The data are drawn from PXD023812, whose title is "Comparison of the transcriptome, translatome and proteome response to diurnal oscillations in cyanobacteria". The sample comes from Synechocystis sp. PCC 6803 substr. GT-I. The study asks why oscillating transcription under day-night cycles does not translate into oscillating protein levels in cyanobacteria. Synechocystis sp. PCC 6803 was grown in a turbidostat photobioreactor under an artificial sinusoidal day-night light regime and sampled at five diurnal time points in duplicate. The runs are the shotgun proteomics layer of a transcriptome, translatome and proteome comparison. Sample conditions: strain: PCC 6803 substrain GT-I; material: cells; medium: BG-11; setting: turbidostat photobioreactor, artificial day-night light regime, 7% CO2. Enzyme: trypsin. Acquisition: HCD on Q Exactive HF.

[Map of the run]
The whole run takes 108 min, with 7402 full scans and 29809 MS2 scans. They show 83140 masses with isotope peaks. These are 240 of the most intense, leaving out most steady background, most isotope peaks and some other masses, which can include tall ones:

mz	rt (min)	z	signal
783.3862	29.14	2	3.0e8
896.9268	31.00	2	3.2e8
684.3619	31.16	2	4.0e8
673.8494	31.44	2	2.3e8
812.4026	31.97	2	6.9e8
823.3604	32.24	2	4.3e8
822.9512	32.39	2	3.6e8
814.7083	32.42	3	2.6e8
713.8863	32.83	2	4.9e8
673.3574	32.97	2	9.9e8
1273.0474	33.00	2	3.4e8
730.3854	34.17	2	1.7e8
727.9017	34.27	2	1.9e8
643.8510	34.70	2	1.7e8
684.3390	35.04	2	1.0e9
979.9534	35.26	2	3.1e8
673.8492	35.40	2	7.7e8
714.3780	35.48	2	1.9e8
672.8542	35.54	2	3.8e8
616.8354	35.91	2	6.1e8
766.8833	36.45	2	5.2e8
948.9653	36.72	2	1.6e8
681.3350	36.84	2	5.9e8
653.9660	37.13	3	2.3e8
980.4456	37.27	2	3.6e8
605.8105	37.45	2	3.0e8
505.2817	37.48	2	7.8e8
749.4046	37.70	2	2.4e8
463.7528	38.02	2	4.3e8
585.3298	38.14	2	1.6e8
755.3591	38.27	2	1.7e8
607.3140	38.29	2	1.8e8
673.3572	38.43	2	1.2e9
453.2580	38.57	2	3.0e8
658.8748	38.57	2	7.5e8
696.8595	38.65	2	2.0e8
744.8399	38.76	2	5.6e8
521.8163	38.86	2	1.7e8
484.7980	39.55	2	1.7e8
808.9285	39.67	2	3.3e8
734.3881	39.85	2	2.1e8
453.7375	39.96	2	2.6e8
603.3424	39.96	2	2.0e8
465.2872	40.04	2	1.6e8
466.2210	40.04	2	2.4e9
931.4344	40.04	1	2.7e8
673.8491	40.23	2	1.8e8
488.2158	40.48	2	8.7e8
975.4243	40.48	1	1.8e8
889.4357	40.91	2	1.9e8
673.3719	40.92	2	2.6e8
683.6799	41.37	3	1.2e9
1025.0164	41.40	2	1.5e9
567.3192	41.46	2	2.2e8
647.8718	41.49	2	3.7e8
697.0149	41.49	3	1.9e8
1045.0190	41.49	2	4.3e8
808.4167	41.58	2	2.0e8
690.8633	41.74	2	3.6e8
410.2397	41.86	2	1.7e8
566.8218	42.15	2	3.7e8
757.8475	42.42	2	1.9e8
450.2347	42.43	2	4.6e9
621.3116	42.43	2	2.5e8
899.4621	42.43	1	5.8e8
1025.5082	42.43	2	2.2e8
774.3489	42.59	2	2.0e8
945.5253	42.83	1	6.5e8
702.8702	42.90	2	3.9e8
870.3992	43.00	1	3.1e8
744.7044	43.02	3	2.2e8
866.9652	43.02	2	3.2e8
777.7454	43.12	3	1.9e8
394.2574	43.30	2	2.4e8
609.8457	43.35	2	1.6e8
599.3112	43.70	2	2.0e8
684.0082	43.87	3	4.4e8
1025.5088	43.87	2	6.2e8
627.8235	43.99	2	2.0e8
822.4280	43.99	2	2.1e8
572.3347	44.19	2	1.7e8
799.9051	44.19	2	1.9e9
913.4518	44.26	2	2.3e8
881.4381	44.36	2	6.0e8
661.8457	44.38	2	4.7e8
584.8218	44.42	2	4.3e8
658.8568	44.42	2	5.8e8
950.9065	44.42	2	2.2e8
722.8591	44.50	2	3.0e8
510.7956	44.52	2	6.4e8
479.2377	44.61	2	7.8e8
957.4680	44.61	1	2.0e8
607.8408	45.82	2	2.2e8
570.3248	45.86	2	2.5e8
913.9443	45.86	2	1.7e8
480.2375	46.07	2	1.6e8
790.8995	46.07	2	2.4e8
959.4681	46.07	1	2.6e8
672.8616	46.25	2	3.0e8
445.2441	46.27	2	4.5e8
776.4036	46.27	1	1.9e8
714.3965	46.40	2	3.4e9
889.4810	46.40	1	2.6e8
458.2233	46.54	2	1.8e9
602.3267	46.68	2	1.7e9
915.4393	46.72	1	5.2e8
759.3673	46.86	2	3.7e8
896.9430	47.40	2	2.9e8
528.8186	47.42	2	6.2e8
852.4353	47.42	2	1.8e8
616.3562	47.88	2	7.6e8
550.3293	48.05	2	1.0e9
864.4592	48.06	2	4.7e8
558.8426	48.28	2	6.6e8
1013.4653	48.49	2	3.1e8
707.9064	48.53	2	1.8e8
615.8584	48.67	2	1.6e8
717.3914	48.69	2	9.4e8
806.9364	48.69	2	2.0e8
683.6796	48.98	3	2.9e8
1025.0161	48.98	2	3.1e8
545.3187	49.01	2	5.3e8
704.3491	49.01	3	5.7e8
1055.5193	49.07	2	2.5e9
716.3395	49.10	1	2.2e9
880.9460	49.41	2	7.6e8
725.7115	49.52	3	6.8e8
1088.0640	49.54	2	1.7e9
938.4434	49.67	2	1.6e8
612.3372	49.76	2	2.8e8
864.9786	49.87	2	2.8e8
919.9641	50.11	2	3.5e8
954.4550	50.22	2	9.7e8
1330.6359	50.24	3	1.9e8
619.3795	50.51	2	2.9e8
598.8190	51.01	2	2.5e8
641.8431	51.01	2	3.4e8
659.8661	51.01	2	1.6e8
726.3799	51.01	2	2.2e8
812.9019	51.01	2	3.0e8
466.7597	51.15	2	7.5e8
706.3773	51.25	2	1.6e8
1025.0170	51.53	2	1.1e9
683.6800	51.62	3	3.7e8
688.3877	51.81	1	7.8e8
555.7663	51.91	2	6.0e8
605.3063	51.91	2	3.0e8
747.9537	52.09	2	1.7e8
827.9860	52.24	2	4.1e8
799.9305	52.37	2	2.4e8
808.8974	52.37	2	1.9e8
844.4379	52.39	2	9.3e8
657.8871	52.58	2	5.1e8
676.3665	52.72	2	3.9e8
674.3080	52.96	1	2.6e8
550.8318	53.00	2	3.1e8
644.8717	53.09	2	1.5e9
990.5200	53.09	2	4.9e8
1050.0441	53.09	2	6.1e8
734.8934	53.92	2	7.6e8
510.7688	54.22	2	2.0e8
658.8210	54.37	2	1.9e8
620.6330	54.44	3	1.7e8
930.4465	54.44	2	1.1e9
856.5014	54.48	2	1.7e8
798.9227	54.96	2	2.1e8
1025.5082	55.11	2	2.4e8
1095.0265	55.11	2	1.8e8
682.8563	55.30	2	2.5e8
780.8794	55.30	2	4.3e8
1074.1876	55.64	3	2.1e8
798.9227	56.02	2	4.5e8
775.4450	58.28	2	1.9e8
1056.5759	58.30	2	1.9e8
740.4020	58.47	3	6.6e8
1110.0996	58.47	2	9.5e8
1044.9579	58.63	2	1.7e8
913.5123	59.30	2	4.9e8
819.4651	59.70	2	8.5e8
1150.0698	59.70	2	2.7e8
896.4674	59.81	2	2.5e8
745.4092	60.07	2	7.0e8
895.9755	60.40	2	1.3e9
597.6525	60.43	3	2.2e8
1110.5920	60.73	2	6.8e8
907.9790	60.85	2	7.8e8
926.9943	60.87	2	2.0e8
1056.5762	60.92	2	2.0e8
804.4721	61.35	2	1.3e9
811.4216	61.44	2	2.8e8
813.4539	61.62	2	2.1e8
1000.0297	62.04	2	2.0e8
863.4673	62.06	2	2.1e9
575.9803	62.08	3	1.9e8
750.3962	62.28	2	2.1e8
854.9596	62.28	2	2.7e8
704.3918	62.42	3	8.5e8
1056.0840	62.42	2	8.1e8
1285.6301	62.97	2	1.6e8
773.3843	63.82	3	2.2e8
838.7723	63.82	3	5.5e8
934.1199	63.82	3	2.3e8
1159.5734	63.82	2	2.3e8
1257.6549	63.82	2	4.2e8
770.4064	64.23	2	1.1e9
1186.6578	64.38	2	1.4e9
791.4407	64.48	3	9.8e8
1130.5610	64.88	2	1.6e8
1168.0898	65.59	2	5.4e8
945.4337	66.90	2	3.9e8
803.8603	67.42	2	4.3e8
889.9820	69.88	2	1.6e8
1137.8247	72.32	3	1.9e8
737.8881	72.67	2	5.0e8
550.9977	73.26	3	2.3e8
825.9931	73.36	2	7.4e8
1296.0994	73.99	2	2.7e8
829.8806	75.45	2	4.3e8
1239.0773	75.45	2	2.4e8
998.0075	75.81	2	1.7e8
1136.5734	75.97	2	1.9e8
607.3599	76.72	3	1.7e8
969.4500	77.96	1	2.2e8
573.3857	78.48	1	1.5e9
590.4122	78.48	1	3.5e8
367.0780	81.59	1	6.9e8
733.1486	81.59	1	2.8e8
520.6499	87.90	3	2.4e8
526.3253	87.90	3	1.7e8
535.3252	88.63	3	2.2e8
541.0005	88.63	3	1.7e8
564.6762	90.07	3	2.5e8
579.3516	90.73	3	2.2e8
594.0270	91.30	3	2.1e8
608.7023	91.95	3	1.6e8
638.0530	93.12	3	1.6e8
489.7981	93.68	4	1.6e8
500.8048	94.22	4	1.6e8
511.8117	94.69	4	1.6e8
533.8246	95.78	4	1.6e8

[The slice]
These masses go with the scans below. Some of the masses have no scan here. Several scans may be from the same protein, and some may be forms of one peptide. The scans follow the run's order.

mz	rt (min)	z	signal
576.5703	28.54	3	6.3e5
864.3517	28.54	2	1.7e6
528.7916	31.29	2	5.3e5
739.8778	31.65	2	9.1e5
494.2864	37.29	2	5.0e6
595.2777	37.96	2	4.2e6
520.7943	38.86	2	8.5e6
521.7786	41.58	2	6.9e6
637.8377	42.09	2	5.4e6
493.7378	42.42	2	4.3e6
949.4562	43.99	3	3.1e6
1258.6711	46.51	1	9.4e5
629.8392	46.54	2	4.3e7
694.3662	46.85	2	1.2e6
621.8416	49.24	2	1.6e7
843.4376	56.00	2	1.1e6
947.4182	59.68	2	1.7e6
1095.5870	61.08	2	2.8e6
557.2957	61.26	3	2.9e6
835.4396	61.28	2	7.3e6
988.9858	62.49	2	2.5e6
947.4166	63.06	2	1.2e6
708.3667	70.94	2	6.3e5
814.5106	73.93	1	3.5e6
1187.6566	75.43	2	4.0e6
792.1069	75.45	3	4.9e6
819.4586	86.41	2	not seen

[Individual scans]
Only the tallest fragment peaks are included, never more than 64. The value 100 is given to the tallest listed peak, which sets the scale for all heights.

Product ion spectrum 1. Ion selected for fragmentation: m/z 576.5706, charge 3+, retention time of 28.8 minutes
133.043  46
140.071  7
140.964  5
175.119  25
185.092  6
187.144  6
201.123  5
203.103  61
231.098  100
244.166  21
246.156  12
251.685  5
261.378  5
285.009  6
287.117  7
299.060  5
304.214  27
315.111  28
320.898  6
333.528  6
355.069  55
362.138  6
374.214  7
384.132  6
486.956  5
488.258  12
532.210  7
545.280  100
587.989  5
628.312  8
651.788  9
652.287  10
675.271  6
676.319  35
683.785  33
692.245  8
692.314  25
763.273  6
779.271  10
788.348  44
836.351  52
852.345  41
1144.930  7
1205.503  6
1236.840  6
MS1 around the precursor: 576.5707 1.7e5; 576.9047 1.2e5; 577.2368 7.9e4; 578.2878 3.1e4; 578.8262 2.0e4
Ions assigned:
175.119 → y1
246.156 → y2
374.214 → y3
488.258 → y4
545.280 → y5
692.314 → y6
852.345 → y7
683.785 → y12^2
231.098 → b2
362.138 → b3
763.273 → b7
628.312 → y6-CH4SO
788.348 → y7-CH4SO
651.788 → y12-CH4SO^2
675.271 → y12-NH3^2
203.103 → a2
201.123 → SL internal
315.111 → PGC(+57.02) internal
133.043 → immonium C(cam)
652.287 → y12-CH4SO^2 iso1
Likeliest peptide: TEMPGC(+57.02)SLC(+57.02)M(+15.99)GNQAR (0.95)

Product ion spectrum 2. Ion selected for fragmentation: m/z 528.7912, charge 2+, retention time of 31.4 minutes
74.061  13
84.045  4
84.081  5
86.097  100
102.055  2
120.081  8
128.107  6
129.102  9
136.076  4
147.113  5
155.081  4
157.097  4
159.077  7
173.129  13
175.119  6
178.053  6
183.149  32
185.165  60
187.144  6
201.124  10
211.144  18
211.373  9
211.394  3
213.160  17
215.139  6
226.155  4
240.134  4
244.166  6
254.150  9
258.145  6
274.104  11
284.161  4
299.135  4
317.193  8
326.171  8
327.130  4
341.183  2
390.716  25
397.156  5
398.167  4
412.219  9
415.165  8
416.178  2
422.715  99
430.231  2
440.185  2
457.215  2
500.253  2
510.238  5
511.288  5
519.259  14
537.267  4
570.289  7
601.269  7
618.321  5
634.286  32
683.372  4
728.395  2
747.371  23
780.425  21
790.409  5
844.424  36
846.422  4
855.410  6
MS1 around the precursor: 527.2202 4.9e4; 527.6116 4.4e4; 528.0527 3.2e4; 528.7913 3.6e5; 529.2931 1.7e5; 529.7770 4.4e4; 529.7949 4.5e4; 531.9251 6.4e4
Ions assigned:
147.113 → y1
244.166 → y2
519.259 → y4
634.286 → y5
747.371 → y6
844.424 → y7
422.715 → y7^2
213.160 → b2
129.102 → y1-H2O
226.155 → y2-H2O
570.289 → y5-CH4SO
683.372 → y6-CH4SO
780.425 → y7-CH4SO
390.716 → y7-CH4SO^2
185.165 → a2
183.149 → IP-CO internal
211.144 → IP internal
326.171 → PLD internal
601.269 → PLDQM(+15.99) internal
84.045 → immonium Q-NH3
84.081 → immonium K-NH3
86.097 → immonium L/I
Likeliest peptide: VIPLDQM(+15.99)PK (0.99)

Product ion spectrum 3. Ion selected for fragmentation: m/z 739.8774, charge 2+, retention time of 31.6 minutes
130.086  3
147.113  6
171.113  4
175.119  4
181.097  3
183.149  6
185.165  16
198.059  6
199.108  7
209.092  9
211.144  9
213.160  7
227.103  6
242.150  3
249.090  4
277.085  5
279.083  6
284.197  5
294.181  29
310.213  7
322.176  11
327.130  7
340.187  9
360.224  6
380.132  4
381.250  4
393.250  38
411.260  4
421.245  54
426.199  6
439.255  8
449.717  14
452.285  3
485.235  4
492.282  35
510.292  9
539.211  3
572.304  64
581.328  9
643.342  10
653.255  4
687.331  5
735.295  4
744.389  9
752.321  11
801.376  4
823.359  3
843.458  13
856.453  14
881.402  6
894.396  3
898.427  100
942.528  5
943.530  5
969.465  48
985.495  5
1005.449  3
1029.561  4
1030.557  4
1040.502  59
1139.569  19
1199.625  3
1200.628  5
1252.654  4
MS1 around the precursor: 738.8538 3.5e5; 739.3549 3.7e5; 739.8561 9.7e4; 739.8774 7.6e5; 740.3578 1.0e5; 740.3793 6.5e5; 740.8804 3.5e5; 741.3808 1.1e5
Ions assigned:
147.113 → y1
360.224 → y3
572.304 → y5
687.331 → y6
801.376 → y7
898.427 → y8
449.717 → y8^2
969.465 → y9
485.235 → y9^2
1040.502 → y10
1139.569 → y11
1252.654 → y12
227.103 → b2
340.187 → b3
439.255 → b4
510.292 → b5
581.328 → b6
130.086 → y1-NH3
881.402 → y8-NH3
209.092 → b2-H2O
322.176 → b3-H2O
421.245 → b4-H2O
492.282 → b5-H2O
199.108 → a2
411.260 → a4
171.113 → VA internal
183.149 → PI-CO internal
185.165 → IV-CO internal
211.144 → PI internal
213.160 → IV internal
242.150 → VAA internal
284.197 → IVA internal
310.213 → PIV internal
327.130 → PND internal
381.250 → PIVA internal
426.199 → PDNV internal
452.285 → PIVAA internal
539.211 → PNDPD internal
653.255 → PNDPDN internal
Likeliest peptide: EPIVAAPNDPDNVK (0.99)
Likely co-fragmented peptide: M(+15.99)EGNSVVTPEIER [z=2] - y1 175.119, b2 277.085, y5 643.342, y6 744.389, y7 843.458, y8 942.528, y9 1029.561, y11 1200.628

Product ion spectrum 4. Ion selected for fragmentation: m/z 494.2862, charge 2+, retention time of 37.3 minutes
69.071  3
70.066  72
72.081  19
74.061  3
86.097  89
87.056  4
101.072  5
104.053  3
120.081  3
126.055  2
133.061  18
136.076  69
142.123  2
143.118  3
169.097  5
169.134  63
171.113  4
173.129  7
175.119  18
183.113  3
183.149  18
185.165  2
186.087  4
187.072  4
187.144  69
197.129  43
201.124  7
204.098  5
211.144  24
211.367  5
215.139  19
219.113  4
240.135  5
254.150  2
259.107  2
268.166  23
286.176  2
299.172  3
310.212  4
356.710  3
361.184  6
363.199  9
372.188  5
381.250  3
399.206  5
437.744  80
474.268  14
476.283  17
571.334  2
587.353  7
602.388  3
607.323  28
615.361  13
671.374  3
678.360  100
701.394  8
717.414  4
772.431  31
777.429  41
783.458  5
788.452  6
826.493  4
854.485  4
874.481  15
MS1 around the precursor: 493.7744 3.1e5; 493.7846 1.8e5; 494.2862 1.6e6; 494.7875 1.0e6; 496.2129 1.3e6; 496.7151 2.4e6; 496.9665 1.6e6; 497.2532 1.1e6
Ions assigned:
175.119 → y1
363.199 → y3
476.283 → y4
607.323 → y5
678.360 → y6
777.429 → y7
874.481 → y8
437.744 → y8^2
211.144 → b2
310.212 → b3
381.250 → b4
183.149 → a2
143.118 → VA-CO internal
169.134 → PV-CO internal
171.113 → VA internal
187.144 → IT-CO internal
197.129 → PV internal
215.139 → IT internal
268.166 → PVA internal
399.206 → PVAM internal
70.066 → immonium P
72.081 → immonium V
74.061 → immonium T
86.097 → immonium L/I
104.053 → immonium M
Likeliest peptide: IPVAMITSR (0.55); alternatively IPVAMLTSR (0.45)

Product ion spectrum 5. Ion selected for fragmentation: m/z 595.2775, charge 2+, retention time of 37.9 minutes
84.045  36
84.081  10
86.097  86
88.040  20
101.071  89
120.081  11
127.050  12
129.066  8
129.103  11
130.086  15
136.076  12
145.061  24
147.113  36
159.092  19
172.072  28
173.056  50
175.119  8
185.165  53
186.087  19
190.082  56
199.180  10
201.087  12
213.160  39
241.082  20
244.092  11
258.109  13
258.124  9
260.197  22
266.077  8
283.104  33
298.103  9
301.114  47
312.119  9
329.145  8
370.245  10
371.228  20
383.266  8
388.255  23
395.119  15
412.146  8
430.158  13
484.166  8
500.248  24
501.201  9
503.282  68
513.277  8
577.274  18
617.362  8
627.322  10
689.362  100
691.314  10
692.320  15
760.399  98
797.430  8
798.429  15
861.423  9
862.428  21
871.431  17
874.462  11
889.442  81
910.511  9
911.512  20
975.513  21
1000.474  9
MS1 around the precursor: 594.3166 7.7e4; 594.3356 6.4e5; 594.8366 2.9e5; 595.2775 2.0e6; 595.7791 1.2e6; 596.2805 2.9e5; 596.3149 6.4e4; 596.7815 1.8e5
Ions assigned:
147.113 → y1
260.197 → y2
388.255 → y3
503.282 → y4
689.362 → y5
760.399 → y6
889.442 → y7
173.056 → b2
301.114 → b3
430.158 → b4
129.103 → y1-H2O
130.086 → y1-NH3
370.245 → y3-H2O
371.228 → y3-NH3
871.431 → y7-H2O
1000.474 → y8-NH3
500.248 → y8-H2O^2
283.104 → b3-H2O
412.146 → b4-H2O
484.166 → b5-NH3
88.040 → a1
145.061 → a2
186.087 → GQ internal
201.087 → EA internal
244.092 → DQ internal
258.109 → QE internal
258.124 → AW internal
329.145 → QEA internal
84.045 → immonium E-H2O
84.081 → immonium K-NH3
86.097 → immonium L/I
101.071 → immonium Q
159.092 → immonium W
Likeliest peptide: DGQEAWDQLK (0.99)

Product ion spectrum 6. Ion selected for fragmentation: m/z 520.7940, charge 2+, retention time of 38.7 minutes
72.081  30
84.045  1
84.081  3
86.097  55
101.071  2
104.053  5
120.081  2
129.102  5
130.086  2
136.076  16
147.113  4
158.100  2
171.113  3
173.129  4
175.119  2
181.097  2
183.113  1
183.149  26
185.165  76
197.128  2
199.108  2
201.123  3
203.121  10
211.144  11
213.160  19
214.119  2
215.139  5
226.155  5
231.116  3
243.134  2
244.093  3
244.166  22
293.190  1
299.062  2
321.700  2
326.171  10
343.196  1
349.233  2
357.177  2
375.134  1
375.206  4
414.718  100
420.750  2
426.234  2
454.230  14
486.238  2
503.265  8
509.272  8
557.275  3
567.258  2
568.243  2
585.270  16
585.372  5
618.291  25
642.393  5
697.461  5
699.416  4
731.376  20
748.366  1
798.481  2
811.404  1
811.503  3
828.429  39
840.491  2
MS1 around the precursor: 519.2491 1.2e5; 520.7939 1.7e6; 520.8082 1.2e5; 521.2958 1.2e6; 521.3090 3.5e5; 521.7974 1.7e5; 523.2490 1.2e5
Against scan 2, the neutral mass is about 15.99 Da lighter. The peaks in common include that scan's b2, y1 and y2. Shifted by that mass, divided by the ion's charge: that scan's y4 to 503.265, y5 to 618.291, y6 to 731.376, y7 to 828.429, y7^2 to 414.718.
Ions assigned:
147.113 → y1
244.166 → y2
375.206 → y3
503.265 → y4
618.291 → y5
731.376 → y6
828.429 → y7
414.718 → y7^2
213.160 → b2
129.102 → y1-H2O
130.086 → y1-NH3
226.155 → y2-H2O
486.238 → y4-NH3
811.404 → y7-NH3
185.165 → a2
183.149 → IP-CO internal
211.144 → IP internal
244.093 → DQ internal
326.171 → PLD internal
357.177 → LDQ internal
375.134 → DQM internal
454.230 → PLDQ internal
585.270 → PLDQM internal
72.081 → immonium V
84.045 → immonium Q-NH3
84.081 → immonium K-NH3
86.097 → immonium L/I
101.071 → immonium Q
104.053 → immonium M
Likeliest peptide: VIPLDQMPK (0.99)

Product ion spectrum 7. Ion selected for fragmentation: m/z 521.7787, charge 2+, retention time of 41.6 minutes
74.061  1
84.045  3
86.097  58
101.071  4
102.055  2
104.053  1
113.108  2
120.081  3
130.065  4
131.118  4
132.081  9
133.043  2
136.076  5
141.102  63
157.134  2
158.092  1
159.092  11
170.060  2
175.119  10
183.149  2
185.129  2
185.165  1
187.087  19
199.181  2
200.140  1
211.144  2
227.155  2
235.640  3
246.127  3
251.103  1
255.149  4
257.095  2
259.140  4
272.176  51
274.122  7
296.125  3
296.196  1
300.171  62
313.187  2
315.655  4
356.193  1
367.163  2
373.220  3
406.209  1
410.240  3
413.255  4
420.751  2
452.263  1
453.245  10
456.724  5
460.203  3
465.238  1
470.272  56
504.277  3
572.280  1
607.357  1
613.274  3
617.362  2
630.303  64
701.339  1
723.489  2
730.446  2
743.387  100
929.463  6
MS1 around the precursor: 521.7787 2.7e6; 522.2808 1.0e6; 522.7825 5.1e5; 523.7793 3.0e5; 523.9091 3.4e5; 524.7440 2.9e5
Ions assigned:
175.119 → y1
373.220 → y3
470.272 → y4
235.640 → y4^2
630.303 → y5
315.655 → y5^2
743.387 → y6
929.463 → y7
465.238 → y7^2
300.171 → b2
413.255 → b3
158.092 → y1-NH3
259.140 → y2-NH3
356.193 → y3-NH3
452.263 → y4-H2O
453.245 → y4-NH3
613.274 → y5-NH3
456.724 → y7-NH3^2
272.176 → a2
246.127 → IC(+57.02)-CO internal
274.122 → IC(+57.02) internal
460.203 → WIC(+57.02) internal
74.061 → immonium T
86.097 → immonium L/I
133.043 → immonium C(cam)
159.092 → immonium W
Likeliest peptide: LWIC(+57.02)PPTR (0.99)

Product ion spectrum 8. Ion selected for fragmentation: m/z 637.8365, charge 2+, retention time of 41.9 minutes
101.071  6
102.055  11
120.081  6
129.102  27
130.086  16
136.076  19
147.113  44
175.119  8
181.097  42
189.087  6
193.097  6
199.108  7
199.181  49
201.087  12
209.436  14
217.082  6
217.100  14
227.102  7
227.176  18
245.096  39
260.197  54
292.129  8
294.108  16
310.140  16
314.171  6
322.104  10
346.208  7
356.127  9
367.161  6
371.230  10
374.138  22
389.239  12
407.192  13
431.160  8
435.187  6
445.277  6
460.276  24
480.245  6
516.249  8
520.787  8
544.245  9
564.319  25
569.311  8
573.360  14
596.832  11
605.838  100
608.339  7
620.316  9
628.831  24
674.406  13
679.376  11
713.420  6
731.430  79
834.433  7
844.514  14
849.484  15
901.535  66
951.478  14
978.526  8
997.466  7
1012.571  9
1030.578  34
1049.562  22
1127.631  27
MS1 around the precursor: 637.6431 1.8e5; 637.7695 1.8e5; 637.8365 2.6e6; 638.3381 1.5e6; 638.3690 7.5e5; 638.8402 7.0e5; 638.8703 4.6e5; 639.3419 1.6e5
Ions assigned:
147.113 → y1
260.197 → y2
389.239 → y3
460.276 → y4
573.360 → y5
674.406 → y6
731.430 → y7
844.514 → y8
901.535 → y9
1030.578 → y10
1127.631 → y11
564.319 → y11^2
245.096 → b2
374.138 → b3
431.160 → b4
544.245 → b5
129.102 → y1-H2O
130.086 → y1-NH3
371.230 → y3-H2O
713.420 → y7-H2O
1012.571 → y10-H2O
181.097 → b2-CH4SO
310.140 → b3-CH4SO
356.127 → b3-H2O
367.161 → b4-CH4SO
480.245 → b5-CH4SO
951.478 → b10-CH4SO
997.466 → b10-H2O
217.100 → a2
516.249 → a5
605.838 → parent-CH4SO^2
628.831 → parent-H2O^2
199.108 → PE-CO internal
201.087 → AE internal
227.102 → PE internal
314.171 → IAE internal
102.055 → immonium E
Likeliest peptide: M(+15.99)PEGLGTIAELK (0.99)
Likely co-fragmented peptide: LIAEGIAYVAQK [z=2] - b2 227.176, y3 346.208, y4 445.277, y5 608.339, y6 679.376, y8 849.484, y9 978.526, y10 1049.562

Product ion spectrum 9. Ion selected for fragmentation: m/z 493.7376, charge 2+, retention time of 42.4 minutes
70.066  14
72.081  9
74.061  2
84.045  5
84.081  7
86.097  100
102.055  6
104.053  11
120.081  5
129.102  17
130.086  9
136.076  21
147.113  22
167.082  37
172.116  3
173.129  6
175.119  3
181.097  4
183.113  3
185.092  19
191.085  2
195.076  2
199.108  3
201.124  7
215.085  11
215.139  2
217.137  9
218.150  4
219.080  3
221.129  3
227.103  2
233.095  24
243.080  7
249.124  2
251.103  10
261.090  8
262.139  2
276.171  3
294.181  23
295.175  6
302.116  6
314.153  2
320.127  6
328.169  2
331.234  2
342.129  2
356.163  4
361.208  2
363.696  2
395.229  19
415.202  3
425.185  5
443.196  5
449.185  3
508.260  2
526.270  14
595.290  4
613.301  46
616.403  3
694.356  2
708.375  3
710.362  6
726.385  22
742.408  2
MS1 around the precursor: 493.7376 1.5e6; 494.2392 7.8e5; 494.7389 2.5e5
Ions assigned:
147.113 → y1
294.181 → y2
395.229 → y3
526.270 → y4
613.301 → y5
726.385 → y6
363.696 → y6^2
261.090 → b2
129.102 → y1-H2O
130.086 → y1-NH3
276.171 → y2-H2O
508.260 → y4-H2O
595.290 → y5-H2O
708.375 → y6-H2O
243.080 → b2-H2O
356.163 → b3-H2O
443.196 → b4-H2O
102.055 → a1
233.095 → a2
173.129 → LS-CO internal
183.113 → LS-H2O internal
191.085 → SM-CO internal
201.124 → LS internal
219.080 → SM internal
221.129 → TF-CO internal
249.124 → TF internal
302.116 → SMT-H2O internal
320.127 → SMT internal
74.061 → immonium T
84.045 → immonium E-H2O
84.081 → immonium K-NH3
86.097 → immonium L/I
104.053 → immonium M
120.081 → immonium F
Likeliest peptide: EMLSMTFK (0.99)

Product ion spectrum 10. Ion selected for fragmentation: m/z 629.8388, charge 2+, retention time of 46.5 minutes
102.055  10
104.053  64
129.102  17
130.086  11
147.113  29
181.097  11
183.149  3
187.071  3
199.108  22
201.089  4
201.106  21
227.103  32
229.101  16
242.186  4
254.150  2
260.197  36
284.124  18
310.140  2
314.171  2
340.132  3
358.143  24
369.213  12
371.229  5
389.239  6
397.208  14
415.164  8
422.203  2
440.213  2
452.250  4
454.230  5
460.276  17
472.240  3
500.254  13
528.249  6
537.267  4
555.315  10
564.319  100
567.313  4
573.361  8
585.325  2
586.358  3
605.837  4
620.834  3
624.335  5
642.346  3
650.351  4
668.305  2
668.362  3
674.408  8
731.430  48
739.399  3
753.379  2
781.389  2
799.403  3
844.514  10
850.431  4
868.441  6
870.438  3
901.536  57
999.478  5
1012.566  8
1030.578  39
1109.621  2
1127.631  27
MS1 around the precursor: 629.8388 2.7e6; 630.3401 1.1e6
Relative to scan 8, this peptide measures about 16.00 Da lighter. Recurring here: that scan's y5, y6, y7, y8, y9, y10, y11 and y11^2. Moved by the same mass: that scan's b2 to 229.101, b3 to 358.143, b4 to 415.164, b5 to 528.249.
Ions assigned:
147.113 → y1
260.197 → y2
389.239 → y3
460.276 → y4
573.361 → y5
674.408 → y6
731.430 → y7
844.514 → y8
901.536 → y9
1030.578 → y10
1127.631 → y11
564.319 → y11^2
229.101 → b2
358.143 → b3
415.164 → b4
528.249 → b5
799.403 → b8
870.438 → b9
999.478 → b10
129.102 → y1-H2O
130.086 → y1-NH3
242.186 → y2-H2O
371.229 → y3-H2O
1012.566 → y10-H2O
1109.621 → y11-H2O
555.315 → y11-H2O^2
340.132 → b3-H2O
668.305 → b7-H2O
781.389 → b8-H2O
201.106 → a2
500.254 → a5
620.834 → parent-H2O^2
187.071 → EG internal
199.108 → PE-CO internal
201.089 → AE internal
227.103 → PE internal
284.124 → PEG internal
314.171 → IAE internal
397.208 → PEGL internal
454.230 → PEGLG internal
102.055 → immonium E
104.053 → immonium M
Likeliest peptide: MPEGLGTIAELK (0.99)

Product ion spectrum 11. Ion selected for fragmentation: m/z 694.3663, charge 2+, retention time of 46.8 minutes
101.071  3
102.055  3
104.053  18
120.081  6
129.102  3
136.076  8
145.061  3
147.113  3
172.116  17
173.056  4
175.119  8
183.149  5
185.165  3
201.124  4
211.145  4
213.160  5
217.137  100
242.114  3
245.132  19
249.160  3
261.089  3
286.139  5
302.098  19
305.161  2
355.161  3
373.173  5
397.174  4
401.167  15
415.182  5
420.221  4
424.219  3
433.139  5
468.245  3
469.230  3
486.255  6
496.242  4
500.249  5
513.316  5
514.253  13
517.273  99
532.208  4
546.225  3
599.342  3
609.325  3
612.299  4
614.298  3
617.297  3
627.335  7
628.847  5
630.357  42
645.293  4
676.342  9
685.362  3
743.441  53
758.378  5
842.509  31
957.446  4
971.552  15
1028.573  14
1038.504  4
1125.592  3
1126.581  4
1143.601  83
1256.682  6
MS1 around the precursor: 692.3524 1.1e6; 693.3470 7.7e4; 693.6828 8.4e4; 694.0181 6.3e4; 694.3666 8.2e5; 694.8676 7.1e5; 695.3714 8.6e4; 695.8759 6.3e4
Ions assigned:
175.119 → y1
420.221 → y4
517.273 → y5
630.357 → y6
743.441 → y7
842.509 → y8
971.552 → y9
1028.573 → y10
1143.601 → y11
1256.682 → y12
628.847 → y12^2
245.132 → b2
546.225 → b5
645.293 → b6
758.378 → b7
500.249 → y5-NH3
1125.592 → y11-H2O
1126.581 → y11-NH3
217.137 → a2
617.297 → a6
685.362 → parent-H2O^2
145.061 → GS internal
173.056 → N(+0.98)G internal
183.149 → LP-CO internal
185.165 → VL-CO internal
211.145 → LP internal
213.160 → VL internal
242.114 → PGS internal
286.139 → LN(+0.98)G internal
302.098 → N(+0.98)GE internal
401.167 → N(+0.98)GEV internal
415.182 → LN(+0.98)GE internal
102.055 → immonium E
104.053 → immonium M
Likeliest peptide: MLN(+0.98)GEVLLPGSTR (0.99)

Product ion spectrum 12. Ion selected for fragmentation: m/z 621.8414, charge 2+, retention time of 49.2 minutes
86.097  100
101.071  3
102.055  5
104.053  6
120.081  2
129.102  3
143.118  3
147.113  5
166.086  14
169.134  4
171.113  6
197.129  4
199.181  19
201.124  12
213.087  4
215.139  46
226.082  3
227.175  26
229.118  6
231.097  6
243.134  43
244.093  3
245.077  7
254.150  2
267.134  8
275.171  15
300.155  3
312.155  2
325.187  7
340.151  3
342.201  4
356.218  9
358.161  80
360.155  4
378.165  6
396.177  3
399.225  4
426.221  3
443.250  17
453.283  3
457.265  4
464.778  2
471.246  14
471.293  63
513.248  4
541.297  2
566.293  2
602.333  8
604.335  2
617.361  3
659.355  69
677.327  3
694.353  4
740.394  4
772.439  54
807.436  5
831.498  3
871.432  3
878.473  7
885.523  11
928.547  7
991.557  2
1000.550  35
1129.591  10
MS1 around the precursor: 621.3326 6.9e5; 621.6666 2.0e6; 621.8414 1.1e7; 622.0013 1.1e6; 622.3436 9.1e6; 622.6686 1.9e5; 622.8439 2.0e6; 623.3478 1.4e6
Ions assigned:
147.113 → y1
275.171 → y3
471.293 → y5
602.333 → y6
659.355 → y7
772.439 → y8
885.523 → y9
1000.550 → y10
1129.591 → y11
243.134 → b2
358.161 → b3
471.246 → b4
129.102 → y1-H2O
201.124 → y2-NH3
340.151 → b3-H2O
215.139 → a2
443.250 → a4
143.118 → LG-CO internal
169.134 → PV-CO internal
171.113 → LG internal
197.129 → PV internal
199.181 → IL-CO internal
227.175 → IL internal
229.118 → DI internal
245.077 → ED internal
254.150 → PVG internal
325.187 → PVGA internal
342.201 → DIL internal
399.225 → DILG internal
86.097 → immonium L/I
102.055 → immonium E
104.053 → immonium M
Likeliest peptide: IEDILGMPVGAK (0.99)

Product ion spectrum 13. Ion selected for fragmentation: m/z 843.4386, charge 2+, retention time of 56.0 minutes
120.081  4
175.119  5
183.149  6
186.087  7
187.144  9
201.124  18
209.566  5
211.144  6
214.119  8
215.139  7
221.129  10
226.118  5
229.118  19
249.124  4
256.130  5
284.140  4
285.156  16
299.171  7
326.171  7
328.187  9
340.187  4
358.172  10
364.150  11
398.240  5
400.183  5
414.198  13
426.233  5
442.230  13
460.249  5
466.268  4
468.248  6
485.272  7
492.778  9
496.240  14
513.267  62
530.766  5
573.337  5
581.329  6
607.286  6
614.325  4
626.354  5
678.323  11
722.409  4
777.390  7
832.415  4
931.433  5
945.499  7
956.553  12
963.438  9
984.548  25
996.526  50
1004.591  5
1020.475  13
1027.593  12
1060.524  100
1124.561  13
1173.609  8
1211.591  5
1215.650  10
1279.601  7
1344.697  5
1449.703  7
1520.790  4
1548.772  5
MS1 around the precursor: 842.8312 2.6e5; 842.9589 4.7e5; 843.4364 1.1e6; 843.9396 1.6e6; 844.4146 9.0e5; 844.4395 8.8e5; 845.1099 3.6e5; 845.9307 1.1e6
Ions assigned:
460.249 → y4
607.286 → y5
678.323 → y6
777.390 → y7
1060.524 → y9
530.766 → y9^2
1173.609 → y10
229.118 → b2
328.187 → b3
442.230 → b4
513.267 → b5
626.354 → b6
614.325 → y6-CH4SO
996.526 → y9-CH4SO
496.240 → b5-NH3
201.124 → a2
485.272 → a5
183.149 → IP-CO internal
186.087 → NA internal
211.144 → IP internal
214.119 → VN internal
284.140 → PW internal
285.156 → VNA internal
299.171 → NAI internal
398.240 → IVNA internal
Likeliest peptide: DIVNAIPWVAM(+15.99)QQGK (0.99)

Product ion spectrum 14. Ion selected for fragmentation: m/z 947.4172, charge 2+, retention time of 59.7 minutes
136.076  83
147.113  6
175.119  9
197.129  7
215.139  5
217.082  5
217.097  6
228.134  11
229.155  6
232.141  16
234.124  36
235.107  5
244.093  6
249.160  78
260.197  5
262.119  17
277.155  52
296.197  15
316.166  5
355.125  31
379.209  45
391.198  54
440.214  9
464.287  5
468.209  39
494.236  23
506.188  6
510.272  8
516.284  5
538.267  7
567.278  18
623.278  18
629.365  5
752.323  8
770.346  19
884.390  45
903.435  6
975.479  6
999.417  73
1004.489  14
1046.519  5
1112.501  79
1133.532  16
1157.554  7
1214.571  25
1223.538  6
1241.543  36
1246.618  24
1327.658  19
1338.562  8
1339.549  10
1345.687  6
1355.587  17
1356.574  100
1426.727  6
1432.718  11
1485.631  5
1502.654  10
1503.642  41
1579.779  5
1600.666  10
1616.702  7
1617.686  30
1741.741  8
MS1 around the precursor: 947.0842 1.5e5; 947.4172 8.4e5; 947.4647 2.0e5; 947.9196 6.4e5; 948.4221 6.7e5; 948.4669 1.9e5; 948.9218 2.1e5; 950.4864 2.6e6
Ions assigned:
175.119 → y1
232.141 → y2
379.209 → y3
494.236 → y4
623.278 → y5
770.346 → y6
884.390 → y7
999.417 → y8
1112.501 → y9
1241.543 → y10
1356.574 → y11
1503.642 → y12
752.323 → y12^2
1617.686 → y13
277.155 → b2
391.198 → b3
538.267 → b4
1223.538 → y10-H2O
1338.562 → y11-H2O
1339.549 → y11-NH3
1485.631 → y12-H2O
1600.666 → y13-NH3
249.160 → a2
510.272 → a4
228.134 → LN internal
234.124 → NF-CO internal
262.119 → NF internal
506.188 → NFN(+0.98)E internal
136.076 → immonium Y
Likeliest peptide: YLNFN(+0.98)EIDNFEDFGR (0.99)

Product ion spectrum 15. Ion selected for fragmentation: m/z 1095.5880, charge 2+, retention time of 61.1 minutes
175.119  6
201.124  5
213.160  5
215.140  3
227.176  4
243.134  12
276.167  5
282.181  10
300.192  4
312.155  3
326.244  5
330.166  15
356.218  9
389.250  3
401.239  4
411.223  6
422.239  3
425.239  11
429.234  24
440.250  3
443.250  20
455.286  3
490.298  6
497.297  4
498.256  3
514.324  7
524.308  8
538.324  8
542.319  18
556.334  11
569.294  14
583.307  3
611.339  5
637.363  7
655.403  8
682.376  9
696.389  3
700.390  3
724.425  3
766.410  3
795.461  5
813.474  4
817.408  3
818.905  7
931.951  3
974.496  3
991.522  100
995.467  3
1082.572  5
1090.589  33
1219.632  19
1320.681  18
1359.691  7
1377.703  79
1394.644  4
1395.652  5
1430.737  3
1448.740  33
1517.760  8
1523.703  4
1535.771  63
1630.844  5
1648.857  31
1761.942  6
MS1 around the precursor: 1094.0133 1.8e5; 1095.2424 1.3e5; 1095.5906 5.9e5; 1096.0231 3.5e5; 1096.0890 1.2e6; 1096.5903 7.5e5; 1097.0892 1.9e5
Ions assigned:
175.119 → y1
276.167 → y2
389.250 → y3
490.298 → y4
637.363 → y5
766.410 → y6
991.522 → y8
1090.589 → y9
1219.632 → y10
1320.681 → y11
1377.703 → y12
1448.740 → y13
1535.771 → y14
1648.857 → y15
1761.942 → y16
300.192 → b3
429.234 → b4
542.319 → b5
655.403 → b6
813.474 → b8
974.496 → y8-NH3
1359.691 → y12-H2O
1430.737 → y13-H2O
1517.760 → y14-H2O
1630.844 → y15-H2O
282.181 → b3-H2O
411.223 → b4-H2O
524.308 → b5-H2O
724.425 → b7-H2O
795.461 → b8-H2O
1082.572 → b11-H2O
401.239 → a4
514.324 → a5
201.124 → SL internal
215.140 → TL internal
227.176 → IL internal
243.134 → LE internal
312.155 → SLE-H2O internal
330.166 → SLE internal
356.218 → LEI internal
443.250 → SLEI internal
Likeliest peptide: VSLEILSAGTEVPQEFTLTR (0.98)

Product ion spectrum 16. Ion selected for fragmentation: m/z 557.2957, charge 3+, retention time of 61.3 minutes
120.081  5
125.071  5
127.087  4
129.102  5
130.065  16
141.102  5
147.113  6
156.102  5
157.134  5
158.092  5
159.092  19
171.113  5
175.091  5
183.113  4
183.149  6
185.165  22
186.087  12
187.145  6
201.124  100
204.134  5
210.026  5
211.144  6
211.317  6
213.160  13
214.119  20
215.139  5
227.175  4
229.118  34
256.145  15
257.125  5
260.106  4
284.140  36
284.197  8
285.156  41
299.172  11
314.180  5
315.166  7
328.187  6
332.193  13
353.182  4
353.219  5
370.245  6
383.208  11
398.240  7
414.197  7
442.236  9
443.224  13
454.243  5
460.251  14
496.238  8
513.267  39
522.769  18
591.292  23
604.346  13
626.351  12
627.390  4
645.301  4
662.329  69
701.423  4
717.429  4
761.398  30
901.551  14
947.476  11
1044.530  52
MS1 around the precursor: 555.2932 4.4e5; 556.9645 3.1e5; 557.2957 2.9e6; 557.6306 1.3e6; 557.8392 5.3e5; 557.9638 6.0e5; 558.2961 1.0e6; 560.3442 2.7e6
Relative to scan 13, this peptide measures about 16.00 Da lighter. Recurring here: that scan's b2, b3, b5, b6 and y4. Moved by the same mass, divided by the ion's charge: scan 13's y5 to 591.292, y6 to 662.329, y7 to 761.398, y9 to 1044.530, y9^2 to 522.769.
Ions assigned:
147.113 → y1
204.134 → y2
332.193 → y3
460.251 → y4
591.292 → y5
662.329 → y6
761.398 → y7
947.476 → y8
1044.530 → y9
522.769 → y9^2
229.118 → b2
328.187 → b3
513.267 → b5
626.351 → b6
129.102 → y1-H2O
314.180 → y3-H2O
315.166 → y3-NH3
443.224 → y4-NH3
645.301 → y6-NH3
496.238 → b5-NH3
201.124 → a2
158.092 → NA-CO internal
171.113 → VA internal
183.149 → IP-CO internal
185.165 → IV-CO internal
186.087 → NA internal
211.144 → IP internal
213.160 → IV internal
214.119 → VN internal
256.145 → PW-CO internal
257.125 → QQ internal
260.106 → MQ internal
284.140 → PW internal
285.156 → VNA internal
299.172 → NAI internal
383.208 → PWV internal
398.240 → IVNA internal
454.243 → PWVA internal
159.092 → immonium W
Likeliest peptide: DIVNAIPWVAMQQGK (0.99)

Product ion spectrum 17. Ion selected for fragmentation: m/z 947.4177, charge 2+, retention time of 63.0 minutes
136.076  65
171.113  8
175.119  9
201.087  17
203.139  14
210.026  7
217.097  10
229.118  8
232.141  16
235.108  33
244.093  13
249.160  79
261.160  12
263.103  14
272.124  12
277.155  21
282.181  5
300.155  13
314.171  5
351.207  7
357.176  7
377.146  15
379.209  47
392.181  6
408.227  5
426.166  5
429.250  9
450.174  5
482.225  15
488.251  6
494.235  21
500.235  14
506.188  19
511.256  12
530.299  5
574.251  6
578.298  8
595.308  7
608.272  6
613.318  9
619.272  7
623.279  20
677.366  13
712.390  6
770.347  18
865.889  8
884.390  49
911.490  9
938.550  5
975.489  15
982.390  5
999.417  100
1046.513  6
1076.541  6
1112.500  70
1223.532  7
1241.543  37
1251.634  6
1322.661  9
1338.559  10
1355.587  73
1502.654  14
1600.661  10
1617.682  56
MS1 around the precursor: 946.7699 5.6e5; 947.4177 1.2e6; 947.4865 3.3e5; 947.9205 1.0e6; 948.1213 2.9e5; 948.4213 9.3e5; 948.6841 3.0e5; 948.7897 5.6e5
Same precursor as scan 14, but 3 min later. A modification may sit on another residue here, which would move the fragments between the two sites. Recurring here: that scan's y4, y5, y6, y7, y8, y9, y10 and y13.
Ions assigned:
175.119 → y1
232.141 → y2
379.209 → y3
494.235 → y4
623.279 → y5
770.347 → y6
884.390 → y7
999.417 → y8
1112.500 → y9
1241.543 → y10
1355.587 → y11
1502.654 → y12
1617.682 → y13
865.889 → y14^2
277.155 → b2
392.181 → b3
982.390 → y8-NH3
1223.532 → y10-H2O
1338.559 → y11-NH3
1600.661 → y13-NH3
249.160 → a2
229.118 → LN(+0.98) internal
235.108 → N(+0.98)F-CO internal
244.093 → NE internal
263.103 → N(+0.98)F internal
357.176 → NEI internal
377.146 → N(+0.98)FN internal
506.188 → N(+0.98)FNE internal
136.076 → immonium Y
Likeliest peptide: YLN(+0.98)FNEIDNFEDFGR (0.99)

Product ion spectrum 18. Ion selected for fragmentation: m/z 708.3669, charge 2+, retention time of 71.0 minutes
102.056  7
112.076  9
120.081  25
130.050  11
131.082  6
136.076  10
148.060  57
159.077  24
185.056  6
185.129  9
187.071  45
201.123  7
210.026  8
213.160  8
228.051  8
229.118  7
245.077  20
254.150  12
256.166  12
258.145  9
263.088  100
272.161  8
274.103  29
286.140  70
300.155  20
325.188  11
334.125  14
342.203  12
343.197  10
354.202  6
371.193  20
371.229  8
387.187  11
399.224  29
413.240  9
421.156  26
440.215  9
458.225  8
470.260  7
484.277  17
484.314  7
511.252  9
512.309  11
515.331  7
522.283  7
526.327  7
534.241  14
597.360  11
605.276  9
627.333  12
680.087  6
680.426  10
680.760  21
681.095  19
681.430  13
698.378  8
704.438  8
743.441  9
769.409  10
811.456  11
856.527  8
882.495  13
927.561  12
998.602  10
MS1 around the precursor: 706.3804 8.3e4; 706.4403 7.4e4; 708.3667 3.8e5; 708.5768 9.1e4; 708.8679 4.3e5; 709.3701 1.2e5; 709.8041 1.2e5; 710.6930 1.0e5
Ions assigned:
148.060 → y1
263.088 → y2
334.125 → y3
421.156 → y4
534.241 → y5
605.276 → y6
187.071 → b2
286.140 → b3
399.224 → b4
512.309 → b5
627.333 → b6
811.456 → b8
882.495 → b9
130.050 → y1-H2O
245.077 → y2-H2O
159.077 → a2
258.145 → a3
371.229 → a4
484.314 → a5
185.129 → LA internal
201.123 → LS internal
213.160 → VL internal
229.118 → EV internal
254.150 → ALS-H2O internal
256.166 → LAA internal
272.161 → ALS internal
274.103 → SAD internal
300.155 → DLA internal
342.203 → EVL internal
343.197 → AALS internal
371.193 → DLAA internal
387.187 → LSAD internal
413.240 → LDLA internal
102.056 → immonium E
Likeliest peptide: GEVLLDLAALSADE (0.99)

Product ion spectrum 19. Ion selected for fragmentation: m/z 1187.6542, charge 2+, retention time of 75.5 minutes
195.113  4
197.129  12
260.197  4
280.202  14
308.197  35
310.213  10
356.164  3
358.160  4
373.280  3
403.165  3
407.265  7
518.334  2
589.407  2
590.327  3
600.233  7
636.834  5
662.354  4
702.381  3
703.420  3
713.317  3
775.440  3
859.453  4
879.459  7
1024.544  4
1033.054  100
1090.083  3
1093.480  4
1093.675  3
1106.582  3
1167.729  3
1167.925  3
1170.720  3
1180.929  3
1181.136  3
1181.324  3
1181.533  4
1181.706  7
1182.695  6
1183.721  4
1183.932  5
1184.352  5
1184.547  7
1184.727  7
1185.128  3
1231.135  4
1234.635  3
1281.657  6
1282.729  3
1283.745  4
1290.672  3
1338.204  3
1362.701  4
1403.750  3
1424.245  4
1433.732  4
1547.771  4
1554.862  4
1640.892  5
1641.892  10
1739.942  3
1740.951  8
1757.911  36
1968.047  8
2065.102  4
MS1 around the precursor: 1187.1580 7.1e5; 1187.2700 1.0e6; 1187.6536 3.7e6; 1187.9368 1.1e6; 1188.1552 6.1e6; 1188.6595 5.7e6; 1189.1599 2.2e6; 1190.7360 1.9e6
Ions assigned:
260.197 → y2
373.280 → y3
662.354 → y5
775.440 → y6
1106.582 → y9
1234.635 → y10
1362.701 → y11
1433.732 → y12
1547.771 → y13
1757.911 → y15
879.459 → y15^2
1968.047 → y17
2065.102 → y18
1033.054 → y18^2
197.129 → b2
310.213 → b3
407.265 → b4
1024.544 → y18-NH3^2
195.113 → PP internal
308.197 → IPP internal
403.165 → ELC(+57.02) internal
518.334 → PPLPL internal
Likeliest peptide: (+26.02)-LGIPPLPLNAQQTTELC(+57.02)ELLK (0.85)

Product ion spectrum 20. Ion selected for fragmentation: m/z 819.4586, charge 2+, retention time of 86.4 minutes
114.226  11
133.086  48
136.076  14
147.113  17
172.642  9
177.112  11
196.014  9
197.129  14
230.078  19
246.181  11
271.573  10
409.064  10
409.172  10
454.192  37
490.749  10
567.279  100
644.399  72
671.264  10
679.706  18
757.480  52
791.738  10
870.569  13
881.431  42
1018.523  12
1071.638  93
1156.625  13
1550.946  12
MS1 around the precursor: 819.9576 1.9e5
Ions assigned:
147.113 → y1
246.181 → y2
644.399 → y6
757.480 → y7
870.569 → y8
1071.638 → y10
454.192 → b4
567.279 → b5
881.431 → b8
197.129 → a2
230.078 → DN internal
Likeliest peptide: (-17.03)-QLDNLSNLIGELVVK (0.99)

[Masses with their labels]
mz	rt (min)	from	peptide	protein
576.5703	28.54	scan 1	TEMPGC(+57.02)SLC(+57.02)M(+15.99)GNQAR	acnB
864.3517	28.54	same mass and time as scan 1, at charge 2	TEMPGC(+57.02)SLC(+57.02)M(+15.99)GNQAR	acnB
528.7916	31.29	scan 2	VIPLDQM(+15.99)PK	acnB
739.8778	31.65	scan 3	EPIVAAPNDPDNVK	acnB
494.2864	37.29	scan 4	IPVAMITSR (I or L uncertain)	histidine kinase (Q55527)
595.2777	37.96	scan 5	DGQEAWDQLK	histidine kinase (Q55527)
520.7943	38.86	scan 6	VIPLDQMPK	acnB
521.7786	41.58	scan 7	LWIC(+57.02)PPTR	acnB
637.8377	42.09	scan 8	M(+15.99)PEGLGTIAELK	acnB
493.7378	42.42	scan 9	EMLSMTFK	histidine kinase (Q55527)
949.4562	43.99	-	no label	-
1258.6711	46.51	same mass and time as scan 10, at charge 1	MPEGLGTIAELK	acnB
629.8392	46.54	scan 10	MPEGLGTIAELK	acnB
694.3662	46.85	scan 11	MLN(+0.98)GEVLLPGSTR	histidine kinase (Q55527)
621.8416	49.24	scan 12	IEDILGMPVGAK	acnB
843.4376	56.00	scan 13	DIVNAIPWVAM(+15.99)QQGK	acnB
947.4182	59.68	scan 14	YLNFN(+0.98)EIDNFEDFGR	acnB
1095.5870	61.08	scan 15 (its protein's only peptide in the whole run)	VSLEILSAGTEVPQEFTLTR	ctpA (rests on one peptide)
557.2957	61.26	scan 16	DIVNAIPWVAMQQGK	acnB
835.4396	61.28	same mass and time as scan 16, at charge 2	DIVNAIPWVAMQQGK	acnB
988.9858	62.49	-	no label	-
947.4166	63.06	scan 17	YLN(+0.98)FNEIDNFEDFGR	acnB
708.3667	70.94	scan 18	GEVLLDLAALSADE	histidine kinase (Q55527)
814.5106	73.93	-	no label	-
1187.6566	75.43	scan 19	(+26.02)-LGIPPLPLNAQQTTELC(+57.02)ELLK	acnB
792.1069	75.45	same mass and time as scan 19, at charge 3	(+26.02)-LGIPPLPLNAQQTTELC(+57.02)ELLK	acnB
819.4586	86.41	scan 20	(-17.03)-QLDNLSNLIGELVVK	histidine kinase (Q55527)

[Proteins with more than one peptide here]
- Scans 1, 2, 3, 6, 7, 8, 10, 12, 13, 14, 16, 17 and 19: 9 peptides of Aconitate hydratase B (acnB, P74582). These scans cover residues 15-35, 207-218, 538-552, 669-682, 724-731, 753-767 and 833-868 of its 868 residues.
- Scans 4, 5, 9, 11, 18 and 20: 6 peptides of histidine kinase (slr0322, Q55527). These scans cover residues 283-297, 831-840, 917-929, 975-982, 1037-1045 and 1082-1095 of its 1095 residues.